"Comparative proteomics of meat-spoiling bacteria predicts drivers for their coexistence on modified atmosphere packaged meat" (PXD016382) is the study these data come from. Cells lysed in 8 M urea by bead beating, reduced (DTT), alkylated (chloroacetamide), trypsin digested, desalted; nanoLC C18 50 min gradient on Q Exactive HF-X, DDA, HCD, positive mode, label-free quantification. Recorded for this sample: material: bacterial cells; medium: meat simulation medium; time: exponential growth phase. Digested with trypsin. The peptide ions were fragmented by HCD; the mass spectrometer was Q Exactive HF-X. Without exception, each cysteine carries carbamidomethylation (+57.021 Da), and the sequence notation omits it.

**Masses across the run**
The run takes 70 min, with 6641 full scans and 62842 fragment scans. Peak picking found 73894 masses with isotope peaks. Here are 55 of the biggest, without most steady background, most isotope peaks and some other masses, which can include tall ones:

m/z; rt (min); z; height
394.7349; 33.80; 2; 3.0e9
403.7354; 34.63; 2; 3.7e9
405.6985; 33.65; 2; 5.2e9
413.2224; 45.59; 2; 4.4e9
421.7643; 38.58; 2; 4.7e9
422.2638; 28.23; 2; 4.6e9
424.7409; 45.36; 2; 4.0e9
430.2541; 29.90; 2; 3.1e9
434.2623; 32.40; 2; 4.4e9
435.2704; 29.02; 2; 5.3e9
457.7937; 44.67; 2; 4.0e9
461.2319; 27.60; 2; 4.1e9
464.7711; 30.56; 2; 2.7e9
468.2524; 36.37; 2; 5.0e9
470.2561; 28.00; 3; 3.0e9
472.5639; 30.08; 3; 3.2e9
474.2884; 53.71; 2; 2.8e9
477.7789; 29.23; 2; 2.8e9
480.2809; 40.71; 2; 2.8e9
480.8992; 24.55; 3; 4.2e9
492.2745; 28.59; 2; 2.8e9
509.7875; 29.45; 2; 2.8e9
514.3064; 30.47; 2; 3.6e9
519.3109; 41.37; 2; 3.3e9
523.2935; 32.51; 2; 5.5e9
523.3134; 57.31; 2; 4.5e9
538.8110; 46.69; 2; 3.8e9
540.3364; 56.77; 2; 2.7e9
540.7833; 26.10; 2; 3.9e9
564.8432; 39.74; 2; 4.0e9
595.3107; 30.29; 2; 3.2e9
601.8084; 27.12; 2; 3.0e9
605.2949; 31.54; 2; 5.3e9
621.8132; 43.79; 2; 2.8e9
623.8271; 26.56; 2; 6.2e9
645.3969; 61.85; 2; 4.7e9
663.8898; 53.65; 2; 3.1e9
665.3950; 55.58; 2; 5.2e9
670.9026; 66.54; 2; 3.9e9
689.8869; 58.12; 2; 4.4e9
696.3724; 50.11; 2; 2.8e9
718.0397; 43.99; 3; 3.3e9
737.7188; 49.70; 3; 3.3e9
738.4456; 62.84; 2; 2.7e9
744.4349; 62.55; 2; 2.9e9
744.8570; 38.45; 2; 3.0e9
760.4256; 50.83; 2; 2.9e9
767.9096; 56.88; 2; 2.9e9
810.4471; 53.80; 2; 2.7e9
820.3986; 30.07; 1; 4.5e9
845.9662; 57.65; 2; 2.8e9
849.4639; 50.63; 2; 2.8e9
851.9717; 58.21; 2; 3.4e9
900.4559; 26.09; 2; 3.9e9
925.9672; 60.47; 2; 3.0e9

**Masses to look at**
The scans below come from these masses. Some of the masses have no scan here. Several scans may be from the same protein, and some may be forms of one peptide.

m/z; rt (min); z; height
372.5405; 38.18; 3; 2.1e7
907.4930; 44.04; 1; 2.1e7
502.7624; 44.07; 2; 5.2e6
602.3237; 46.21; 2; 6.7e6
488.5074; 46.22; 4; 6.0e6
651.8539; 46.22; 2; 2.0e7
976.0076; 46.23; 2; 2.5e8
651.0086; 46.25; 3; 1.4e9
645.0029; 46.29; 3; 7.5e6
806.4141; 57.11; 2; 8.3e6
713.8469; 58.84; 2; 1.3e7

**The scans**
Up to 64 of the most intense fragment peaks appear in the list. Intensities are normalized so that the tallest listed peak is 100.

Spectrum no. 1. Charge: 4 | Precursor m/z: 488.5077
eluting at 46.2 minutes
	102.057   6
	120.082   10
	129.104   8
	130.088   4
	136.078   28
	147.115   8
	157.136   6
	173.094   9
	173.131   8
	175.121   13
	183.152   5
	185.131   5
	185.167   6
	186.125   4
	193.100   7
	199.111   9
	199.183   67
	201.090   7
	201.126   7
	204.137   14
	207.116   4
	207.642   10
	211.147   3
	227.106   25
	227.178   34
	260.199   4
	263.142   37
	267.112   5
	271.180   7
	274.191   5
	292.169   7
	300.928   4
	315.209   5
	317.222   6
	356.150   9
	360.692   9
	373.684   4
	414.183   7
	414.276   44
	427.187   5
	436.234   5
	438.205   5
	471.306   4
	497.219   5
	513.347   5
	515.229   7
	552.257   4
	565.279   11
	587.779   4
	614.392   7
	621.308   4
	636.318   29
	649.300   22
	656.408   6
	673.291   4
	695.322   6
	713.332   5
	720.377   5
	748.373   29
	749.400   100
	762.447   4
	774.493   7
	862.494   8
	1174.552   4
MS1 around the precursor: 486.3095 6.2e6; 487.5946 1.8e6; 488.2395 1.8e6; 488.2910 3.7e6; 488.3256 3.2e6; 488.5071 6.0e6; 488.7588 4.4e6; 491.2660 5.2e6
Best hit: SFREEVPEEAYTVPLGK, 99%
From: Alpha-ketoacid dehydrogenase subunit beta (RAK27_16745, A0AAW9KDU2)
Peak assignments: 102.057 Imm-E | 120.082 Imm-F | 129.104 y1-H2O | 130.088 y1-NH3 | 136.078 Imm-Y | 147.115 y1 | 186.125 y2-H2O | 204.137 y2 | 207.116 a2 | 207.642 y4^2 | 317.222 y3 | 356.150 internal PEE | 414.276 y4 | 427.187 internal PEEA | 513.347 y5 | 552.257 b9^2 | 587.779 b10^2 | 614.392 y6 | 621.308 a5 | 649.300 b5 | 720.377 a6 | 748.373 b6 | 1174.552 b10

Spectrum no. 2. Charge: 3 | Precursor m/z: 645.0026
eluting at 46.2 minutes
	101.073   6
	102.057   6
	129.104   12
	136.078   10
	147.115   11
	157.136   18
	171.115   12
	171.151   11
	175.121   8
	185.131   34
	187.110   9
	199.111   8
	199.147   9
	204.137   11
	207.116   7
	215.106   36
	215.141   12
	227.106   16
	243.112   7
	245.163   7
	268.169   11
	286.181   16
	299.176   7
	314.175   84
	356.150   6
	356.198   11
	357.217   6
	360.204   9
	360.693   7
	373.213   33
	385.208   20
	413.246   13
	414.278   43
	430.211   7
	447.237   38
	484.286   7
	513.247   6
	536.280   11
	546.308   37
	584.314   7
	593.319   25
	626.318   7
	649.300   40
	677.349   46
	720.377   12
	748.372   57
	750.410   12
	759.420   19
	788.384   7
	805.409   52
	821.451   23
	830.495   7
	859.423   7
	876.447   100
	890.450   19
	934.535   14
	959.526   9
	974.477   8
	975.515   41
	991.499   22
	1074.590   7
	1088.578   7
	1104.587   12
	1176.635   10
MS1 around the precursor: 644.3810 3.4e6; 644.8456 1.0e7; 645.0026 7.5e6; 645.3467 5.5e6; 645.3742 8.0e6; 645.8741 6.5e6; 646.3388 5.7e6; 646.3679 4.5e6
Best hit: SFREEVPEEAYT(-18.01)VPLGK, 35%
From: Alpha-ketoacid dehydrogenase subunit beta (RAK27_16745, A0AAW9KDU2), if the peptide is right
Peak assignments: 102.057 Imm-E | 129.104 y1-H2O | 136.078 Imm-Y | 147.115 y1 | 187.110 y2-NH3 | 204.137 y2 | 207.116 a2 | 268.169 internal PLG | 356.150 internal PEE | 414.278 y4 | 536.280 y10-NH3^2 | 584.314 y11-H2O^2 | 593.319 y11^2 | 649.300 b5 | 720.377 a6 | 748.372 b6 | 830.495 y8 | 959.526 y9 | 974.477 b8 | 1088.578 y10

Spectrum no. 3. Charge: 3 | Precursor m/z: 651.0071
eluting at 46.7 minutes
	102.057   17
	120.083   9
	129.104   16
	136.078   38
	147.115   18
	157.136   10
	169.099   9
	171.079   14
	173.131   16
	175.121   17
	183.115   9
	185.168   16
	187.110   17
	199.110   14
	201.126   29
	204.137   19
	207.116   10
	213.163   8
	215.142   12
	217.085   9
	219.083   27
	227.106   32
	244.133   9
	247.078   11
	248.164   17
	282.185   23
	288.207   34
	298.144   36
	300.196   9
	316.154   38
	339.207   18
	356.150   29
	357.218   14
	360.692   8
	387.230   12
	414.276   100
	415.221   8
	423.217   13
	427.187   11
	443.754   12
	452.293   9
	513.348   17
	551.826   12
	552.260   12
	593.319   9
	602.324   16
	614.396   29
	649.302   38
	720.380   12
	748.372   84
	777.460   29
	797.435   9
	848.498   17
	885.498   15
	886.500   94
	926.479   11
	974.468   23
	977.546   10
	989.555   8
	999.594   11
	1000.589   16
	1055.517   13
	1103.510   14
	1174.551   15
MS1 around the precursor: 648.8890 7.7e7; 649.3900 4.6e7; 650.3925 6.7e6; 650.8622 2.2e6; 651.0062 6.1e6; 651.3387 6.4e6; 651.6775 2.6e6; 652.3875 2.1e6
Same neutral mass as scan 1, in a different charge state and at about the same time. Shared peaks include that scan's b6, b9^2, b10, y1, y2, y4, y5 and y6.
Best hit: SFREEVPEEAYTVPLGK, 99%
From: Alpha-ketoacid dehydrogenase subunit beta (RAK27_16745, A0AAW9KDU2)
Peak assignments: 102.057 Imm-E | 120.083 Imm-F | 129.104 y1-H2O | 136.078 Imm-Y | 147.115 y1 | 173.131 internal TV-CO | 183.115 internal TV-H2O | 187.110 y2-NH3 | 199.110 internal PE-CO | 201.126 internal TV | 204.137 y2 | 207.116 a2 | 227.106 internal PE | 300.196 y3-NH3 | 356.150 internal PEE | 414.276 y4 | 423.217 b7^2 | 427.187 internal PEEA | 513.348 y5 | 552.260 b9^2 | 593.319 y11-H2O^2 | 602.324 y11^2 | 614.396 y6 | 649.302 b5 | 720.380 a6 | 748.372 b6 | 777.460 y7 | 848.498 y8 | 974.468 b8 | 977.546 y9 | 1103.510 b9 | 1174.551 b10

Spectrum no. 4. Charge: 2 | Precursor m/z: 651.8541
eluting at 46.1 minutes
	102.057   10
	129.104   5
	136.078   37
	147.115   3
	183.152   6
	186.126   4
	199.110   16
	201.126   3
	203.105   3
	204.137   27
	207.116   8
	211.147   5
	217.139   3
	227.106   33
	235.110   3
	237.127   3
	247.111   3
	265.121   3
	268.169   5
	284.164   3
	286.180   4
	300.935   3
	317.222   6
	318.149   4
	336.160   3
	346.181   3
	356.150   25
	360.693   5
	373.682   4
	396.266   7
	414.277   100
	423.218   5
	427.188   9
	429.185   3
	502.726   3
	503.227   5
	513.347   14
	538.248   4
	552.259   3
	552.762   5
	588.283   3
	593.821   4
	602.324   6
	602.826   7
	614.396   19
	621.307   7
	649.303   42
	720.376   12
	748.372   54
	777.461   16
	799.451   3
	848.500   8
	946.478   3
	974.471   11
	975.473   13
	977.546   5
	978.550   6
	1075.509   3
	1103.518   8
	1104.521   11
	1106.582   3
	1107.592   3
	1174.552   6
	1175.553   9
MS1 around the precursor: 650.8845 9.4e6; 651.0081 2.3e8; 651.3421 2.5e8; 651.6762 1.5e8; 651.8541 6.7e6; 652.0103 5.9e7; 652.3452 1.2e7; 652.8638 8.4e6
Relative to scan 3, this peptide measures about 648.31 Da lighter. The two peak together, so the shorter may have broken off the longer in the ion source. The peaks in common include that scan's y2, y4, y5, y6, y7, y8, y9 and y11^2.
Best hit: VPEEAYTVPLGK, 90%
From: Alpha-ketoacid dehydrogenase subunit beta (RAK27_16745, A0AAW9KDU2)
Peak assignments: 102.057 Imm-E | 129.104 y1-H2O | 136.078 Imm-Y | 147.115 y1 | 186.126 y2-H2O | 204.137 y2 | 268.169 internal PLG | 317.222 y3 | 318.149 internal AYT-H2O | 336.160 internal AYT | 356.150 internal PEE | 396.266 y4-H2O | 414.277 y4 | 427.188 internal PEEA | 513.347 y5 | 602.324 y11^2 | 602.826 y11^2+i | 614.396 y6 | 777.461 y7 | 848.500 y8 | 977.546 y9 | 978.550 y9+i | 1106.582 y10 | 1107.592 y10+i

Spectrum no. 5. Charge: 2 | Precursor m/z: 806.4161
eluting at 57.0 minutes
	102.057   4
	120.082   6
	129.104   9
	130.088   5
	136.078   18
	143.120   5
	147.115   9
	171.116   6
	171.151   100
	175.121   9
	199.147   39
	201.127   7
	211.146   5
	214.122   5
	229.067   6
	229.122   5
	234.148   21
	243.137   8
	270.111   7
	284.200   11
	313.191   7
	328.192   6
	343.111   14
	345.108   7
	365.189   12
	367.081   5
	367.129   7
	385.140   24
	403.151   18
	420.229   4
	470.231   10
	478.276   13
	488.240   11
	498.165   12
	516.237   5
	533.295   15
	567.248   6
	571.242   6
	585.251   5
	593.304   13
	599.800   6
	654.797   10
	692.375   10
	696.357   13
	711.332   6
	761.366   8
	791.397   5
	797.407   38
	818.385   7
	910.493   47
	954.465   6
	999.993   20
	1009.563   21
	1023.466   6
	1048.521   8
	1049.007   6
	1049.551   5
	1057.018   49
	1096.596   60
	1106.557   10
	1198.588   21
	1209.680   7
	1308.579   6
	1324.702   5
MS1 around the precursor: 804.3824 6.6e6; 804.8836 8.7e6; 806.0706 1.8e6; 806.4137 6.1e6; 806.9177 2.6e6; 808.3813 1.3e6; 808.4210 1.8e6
Best hit: EGTDISVITYGAMVR, 99%
From: Alpha-ketoacid dehydrogenase subunit beta (RAK27_16745, A0AAW9KDU2)
Peak assignments: 102.057 a1 | 136.078 Imm-Y | 175.121 y1 | 270.111 b3-H2O | 385.140 b4-H2O | 403.151 b4 | 488.240 a5 | 516.237 b5 | 533.295 y5 | 696.357 y6 | 797.407 y7 | 910.493 y8 | 1009.563 y9 | 1096.596 y10 | 1209.680 y11 | 1324.702 y12

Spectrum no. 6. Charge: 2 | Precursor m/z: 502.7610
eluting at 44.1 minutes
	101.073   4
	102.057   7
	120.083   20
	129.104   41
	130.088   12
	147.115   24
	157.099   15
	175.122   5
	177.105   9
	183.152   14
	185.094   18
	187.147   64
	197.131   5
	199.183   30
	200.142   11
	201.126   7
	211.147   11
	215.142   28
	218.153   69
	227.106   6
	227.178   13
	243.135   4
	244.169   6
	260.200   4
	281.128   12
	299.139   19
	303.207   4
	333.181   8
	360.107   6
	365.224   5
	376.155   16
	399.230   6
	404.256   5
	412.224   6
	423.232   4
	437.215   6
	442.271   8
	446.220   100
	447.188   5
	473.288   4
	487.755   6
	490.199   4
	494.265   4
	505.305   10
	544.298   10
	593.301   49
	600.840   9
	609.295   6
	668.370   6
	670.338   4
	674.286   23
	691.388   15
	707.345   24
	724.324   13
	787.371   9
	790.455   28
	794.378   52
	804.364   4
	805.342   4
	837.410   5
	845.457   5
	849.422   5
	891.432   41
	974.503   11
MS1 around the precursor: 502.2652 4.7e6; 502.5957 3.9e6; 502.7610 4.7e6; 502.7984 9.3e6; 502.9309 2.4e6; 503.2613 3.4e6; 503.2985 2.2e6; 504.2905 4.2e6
Best hit: IPSNPYDAK, 99%
From: Alpha-ketoacid dehydrogenase subunit beta (RAK27_16745, A0AAW9KDU2)
Peak assignments: 129.104 y1-H2O | 130.088 y1-NH3 | 147.115 y1 | 157.099 internal PS-CO | 183.152 a2 | 185.094 internal PS | 200.142 y2-H2O | 201.126 y2-NH3 | 211.147 b2 | 218.153 y2 | 281.128 internal PSN-H2O | 299.139 internal PSN | 333.181 y3 | 376.155 internal PYD | 412.224 b4 | 437.215 y8-H2O^2 | 446.220 y8^2 | 490.199 internal NPYD | 593.301 y5 | 674.286 internal PSNPYD | 707.345 y6 | 787.371 b7 | 794.378 y7 | 891.432 y8

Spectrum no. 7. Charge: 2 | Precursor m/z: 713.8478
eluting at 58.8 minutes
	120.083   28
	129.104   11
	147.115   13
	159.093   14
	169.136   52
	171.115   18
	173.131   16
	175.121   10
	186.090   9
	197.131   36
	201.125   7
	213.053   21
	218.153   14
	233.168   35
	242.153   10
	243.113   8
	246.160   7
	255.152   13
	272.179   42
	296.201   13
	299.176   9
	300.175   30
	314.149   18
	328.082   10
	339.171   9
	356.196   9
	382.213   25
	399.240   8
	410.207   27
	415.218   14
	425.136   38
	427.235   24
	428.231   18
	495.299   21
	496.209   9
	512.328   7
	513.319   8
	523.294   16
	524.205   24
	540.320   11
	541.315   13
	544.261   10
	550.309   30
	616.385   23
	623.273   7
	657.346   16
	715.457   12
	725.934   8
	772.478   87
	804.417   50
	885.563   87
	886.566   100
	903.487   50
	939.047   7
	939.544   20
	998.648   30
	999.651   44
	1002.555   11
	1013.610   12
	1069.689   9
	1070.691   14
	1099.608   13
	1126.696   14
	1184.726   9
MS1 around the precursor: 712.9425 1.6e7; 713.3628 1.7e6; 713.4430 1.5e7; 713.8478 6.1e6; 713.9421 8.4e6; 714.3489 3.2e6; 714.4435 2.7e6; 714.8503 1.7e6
Best hit: DN(-17.03)DPVVFLEHMK, 75%
From: Alpha-ketoacid dehydrogenase subunit beta (RAK27_16745, A0AAW9KDU2), if the peptide is right
Peak assignments: 120.083 Imm-F | 129.104 y1-H2O | 147.115 y1 | 213.053 b2 | 296.201 internal PVV | 328.082 b3 | 415.218 y3 | 425.136 b4 | 496.209 a5 | 524.205 b5 | 544.261 y4 | 550.309 y9^2 | 623.273 b6 | 657.346 y5 | 804.417 y6 | 903.487 y7 | 1002.555 y8 | 1099.608 y9

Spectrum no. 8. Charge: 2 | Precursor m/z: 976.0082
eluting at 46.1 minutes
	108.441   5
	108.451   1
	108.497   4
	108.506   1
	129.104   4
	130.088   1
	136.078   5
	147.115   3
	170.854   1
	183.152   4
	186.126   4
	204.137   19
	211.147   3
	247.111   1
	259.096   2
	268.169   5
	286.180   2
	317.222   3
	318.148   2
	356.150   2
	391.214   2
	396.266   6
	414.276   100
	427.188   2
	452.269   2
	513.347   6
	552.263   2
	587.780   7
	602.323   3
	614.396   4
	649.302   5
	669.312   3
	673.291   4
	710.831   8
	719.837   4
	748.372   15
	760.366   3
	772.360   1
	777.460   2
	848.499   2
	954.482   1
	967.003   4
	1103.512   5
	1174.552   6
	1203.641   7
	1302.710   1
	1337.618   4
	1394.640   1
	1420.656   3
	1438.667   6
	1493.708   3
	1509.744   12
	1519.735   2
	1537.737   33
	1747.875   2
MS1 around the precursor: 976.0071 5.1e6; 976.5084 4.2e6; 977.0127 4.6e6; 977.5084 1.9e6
Same neutral mass as scan 1, in a different charge state and at about the same time. Recurring here: scan 1's b10, b10^2, y1, y2, y3, y4, y5 and y6.
Best hit: SFREEVPEEAYTVPLGK, 99%
From: Alpha-ketoacid dehydrogenase subunit beta (RAK27_16745, A0AAW9KDU2)
Peak assignments: 129.104 y1-H2O | 130.088 y1-NH3 | 136.078 Imm-Y | 147.115 y1 | 183.152 internal PL-CO | 186.126 y2-H2O | 204.137 y2 | 211.147 internal PL | 259.096 internal EE | 268.169 internal PLG | 317.222 y3 | 356.150 internal PEE | 391.214 b3 | 396.266 y4-H2O | 414.276 y4 | 427.188 internal PEEA | 513.347 y5 | 552.263 b9^2 | 587.780 b10^2 | 602.323 y11^2 | 614.396 y6 | 649.302 b5 | 669.312 b11^2 | 710.831 b12-H2O^2 | 719.837 b12^2 | 748.372 b6 | 760.366 b13-H2O^2 | 777.460 y7 | 848.499 y8 | 967.003 p-H2O^2 | 1103.512 b9 | 1174.552 b10 | 1203.641 y11 | 1302.710 y12 | 1337.618 b11 | 1420.656 b12-H2O | 1438.667 b12 | 1509.744 a13 | 1519.735 b13-H2O | 1537.737 b13 | 1747.875 b15

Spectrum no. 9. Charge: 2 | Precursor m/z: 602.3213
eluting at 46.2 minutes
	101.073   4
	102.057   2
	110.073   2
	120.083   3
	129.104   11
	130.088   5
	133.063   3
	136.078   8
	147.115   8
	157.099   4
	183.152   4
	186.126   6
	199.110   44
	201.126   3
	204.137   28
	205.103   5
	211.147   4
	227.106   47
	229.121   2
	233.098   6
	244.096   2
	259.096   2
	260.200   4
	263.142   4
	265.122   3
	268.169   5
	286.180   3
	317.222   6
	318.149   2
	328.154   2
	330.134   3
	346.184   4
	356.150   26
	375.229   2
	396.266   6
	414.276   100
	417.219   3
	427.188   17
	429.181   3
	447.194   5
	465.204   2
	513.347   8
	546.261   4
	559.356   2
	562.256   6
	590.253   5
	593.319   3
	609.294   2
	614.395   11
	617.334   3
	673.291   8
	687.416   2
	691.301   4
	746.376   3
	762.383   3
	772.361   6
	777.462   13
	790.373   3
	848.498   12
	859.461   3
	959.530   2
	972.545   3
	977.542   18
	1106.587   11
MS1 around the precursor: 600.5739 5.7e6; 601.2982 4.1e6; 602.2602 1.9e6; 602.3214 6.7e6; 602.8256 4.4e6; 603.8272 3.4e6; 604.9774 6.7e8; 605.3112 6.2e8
Compared with scan 4, this peptide measures about 99.07 Da lighter. The two peak together, so the shorter may have broken off the longer in the ion source. The peaks in common include scan 4's y3, y4, y5, y6, y7, y8, y9 and y10.
Best hit: PEEAYTVPLGK, 99%
From: Alpha-ketoacid dehydrogenase subunit beta (RAK27_16745, A0AAW9KDU2)
Peak assignments: 102.057 Imm-E | 129.104 y1-H2O | 130.088 y1-NH3 | 136.078 Imm-Y | 147.115 y1 | 183.152 internal PL-CO | 186.126 y2-H2O | 199.110 a2 | 201.126 internal TV | 204.137 y2 | 211.147 internal PL | 227.106 b2 | 259.096 internal EE | 265.122 internal YT | 268.169 internal PLG | 317.222 y3 | 328.154 a3 | 330.134 internal EEA | 356.150 b3 | 396.266 y4-H2O | 414.276 y4 | 427.188 b4 | 465.204 internal EAYT | 513.347 y5 | 562.256 a5 | 590.253 b5 | 593.319 p-H2O^2 | 614.395 y6 | 673.291 b6-H2O | 691.301 b6 | 772.361 b7-H2O | 777.462 y7 | 790.373 b7 | 848.498 y8 | 959.530 y9-H2O | 977.542 y9 | 1106.587 y10

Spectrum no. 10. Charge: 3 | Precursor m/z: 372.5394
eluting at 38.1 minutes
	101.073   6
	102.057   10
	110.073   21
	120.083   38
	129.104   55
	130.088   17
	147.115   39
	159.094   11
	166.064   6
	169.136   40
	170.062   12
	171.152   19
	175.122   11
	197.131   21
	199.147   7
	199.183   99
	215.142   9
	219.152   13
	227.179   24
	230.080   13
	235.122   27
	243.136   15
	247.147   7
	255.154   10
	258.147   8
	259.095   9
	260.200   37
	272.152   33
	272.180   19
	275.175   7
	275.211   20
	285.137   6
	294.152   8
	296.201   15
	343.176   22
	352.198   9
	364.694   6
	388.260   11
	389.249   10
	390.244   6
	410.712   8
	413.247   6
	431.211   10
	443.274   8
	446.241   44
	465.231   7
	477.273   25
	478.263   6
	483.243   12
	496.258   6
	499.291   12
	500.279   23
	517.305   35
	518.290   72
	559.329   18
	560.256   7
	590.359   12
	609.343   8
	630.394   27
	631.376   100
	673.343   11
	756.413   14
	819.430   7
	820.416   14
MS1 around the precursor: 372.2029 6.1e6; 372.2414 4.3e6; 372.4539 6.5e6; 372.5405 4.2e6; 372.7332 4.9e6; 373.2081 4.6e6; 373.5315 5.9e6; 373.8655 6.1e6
Best hit: PVVFLEHM(+15.99)K, 98%
From: Alpha-ketoacid dehydrogenase subunit beta (RAK27_16745, A0AAW9KDU2)
Peak assignments: 102.057 Imm-E | 110.073 Imm-H | 120.083 Imm-F | 129.104 y1-H2O | 130.088 y1-NH3 | 147.115 y1 | 169.136 a2 | 197.131 b2 | 294.152 y2 | 296.201 b3 | 410.712 y6^2 | 431.211 y3 | 443.274 b4 | 496.258 y4-CH4SO | 560.256 y4 | 609.343 y5-CH4SO | 673.343 y5 | 756.413 y6-CH4SO | 820.416 y6

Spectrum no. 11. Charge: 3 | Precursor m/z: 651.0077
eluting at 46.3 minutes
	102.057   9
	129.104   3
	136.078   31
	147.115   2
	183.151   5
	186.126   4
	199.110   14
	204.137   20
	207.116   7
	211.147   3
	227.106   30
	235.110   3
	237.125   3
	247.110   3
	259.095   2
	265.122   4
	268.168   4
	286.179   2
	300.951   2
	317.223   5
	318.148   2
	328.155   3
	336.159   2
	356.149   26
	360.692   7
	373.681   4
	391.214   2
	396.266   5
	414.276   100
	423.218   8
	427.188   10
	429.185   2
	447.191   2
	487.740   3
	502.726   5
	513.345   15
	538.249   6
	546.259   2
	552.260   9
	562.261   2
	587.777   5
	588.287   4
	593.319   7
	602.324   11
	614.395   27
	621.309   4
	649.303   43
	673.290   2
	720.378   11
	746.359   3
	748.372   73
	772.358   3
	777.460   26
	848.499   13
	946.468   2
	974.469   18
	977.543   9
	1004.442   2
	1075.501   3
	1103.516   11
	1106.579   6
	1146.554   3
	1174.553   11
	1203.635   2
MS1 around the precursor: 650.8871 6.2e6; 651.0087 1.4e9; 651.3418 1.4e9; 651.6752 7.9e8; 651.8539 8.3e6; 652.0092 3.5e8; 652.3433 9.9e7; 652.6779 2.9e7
Same neutral mass as scan 1, at another charge and at about the same time. Shared peaks include scan 1's b10, b10^2, y1, y2, y3, y4, y5 and y6.
Best hit: SFREEVPEEAYTVPLGK, 99%
From: Alpha-ketoacid dehydrogenase subunit beta (RAK27_16745, A0AAW9KDU2)
Peak assignments: 102.057 Imm-E | 129.104 y1-H2O | 136.078 Imm-Y | 147.115 y1 | 183.151 internal PL-CO | 186.126 y2-H2O | 199.110 internal PE-CO | 204.137 y2 | 207.116 a2 | 211.147 internal PL | 227.106 internal PE | 235.110 b2 | 237.125 internal YT-CO | 247.110 internal YT-H2O | 259.095 internal EE | 265.122 internal YT | 268.168 internal PLG | 317.223 y3 | 318.148 internal AYT-H2O | 336.159 internal AYT | 356.149 internal PEE | 391.214 b3 | 396.266 y4-H2O | 414.276 y4 | 423.218 b7^2 | 427.188 internal PEEA | 487.740 b8^2 | 513.345 y5 | 552.260 b9^2 | 587.777 b10^2 | 593.319 y11-H2O^2 | 602.324 y11^2 | 614.395 y6 | 621.309 a5 | 649.303 b5 | 720.378 a6 | 748.372 b6 | 777.460 y7 | 848.499 y8 | 974.469 b8 | 977.543 y9 | 1103.516 b9 | 1106.579 y10 | 1146.554 a10 | 1174.553 b10 | 1203.635 y11

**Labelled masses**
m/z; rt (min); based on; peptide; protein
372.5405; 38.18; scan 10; PVVFLEHM(+15.99)K; Alpha-ketoacid dehydrogenase subunit beta (A0AAW9KDU2)
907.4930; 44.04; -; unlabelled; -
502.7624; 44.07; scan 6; IPSNPYDAK; Alpha-ketoacid dehydrogenase subunit beta (A0AAW9KDU2)
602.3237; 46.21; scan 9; PEEAYTVPLGK; Alpha-ketoacid dehydrogenase subunit beta (A0AAW9KDU2)
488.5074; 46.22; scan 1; SFREEVPEEAYTVPLGK; Alpha-ketoacid dehydrogenase subunit beta (A0AAW9KDU2)
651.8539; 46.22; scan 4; VPEEAYTVPLGK; Alpha-ketoacid dehydrogenase subunit beta (A0AAW9KDU2)
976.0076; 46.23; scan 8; SFREEVPEEAYTVPLGK; Alpha-ketoacid dehydrogenase subunit beta (A0AAW9KDU2)
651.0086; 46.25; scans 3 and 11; SFREEVPEEAYTVPLGK; Alpha-ketoacid dehydrogenase subunit beta (A0AAW9KDU2)
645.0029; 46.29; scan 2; SFREEVPEEAYT(-18.01)VPLGK (only a guess); Alpha-ketoacid dehydrogenase subunit beta (A0AAW9KDU2), if the peptide is right
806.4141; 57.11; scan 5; EGTDISVITYGAMVR; Alpha-ketoacid dehydrogenase subunit beta (A0AAW9KDU2)
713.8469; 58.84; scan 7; DN(-17.03)DPVVFLEHMK (uncertain); Alpha-ketoacid dehydrogenase subunit beta (A0AAW9KDU2), if the peptide is right

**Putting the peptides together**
- Scans 1, 3, 4, 5, 6, 8, 9, 10 and 11: 6 peptides of Alpha-ketoacid dehydrogenase subunit beta (RAK27_16745, A0AAW9KDU2). These scans cover residues 147-155, 167-175, 179-195 and 201-215 of its 325 residues. Scans 2 and 7 may belong here too.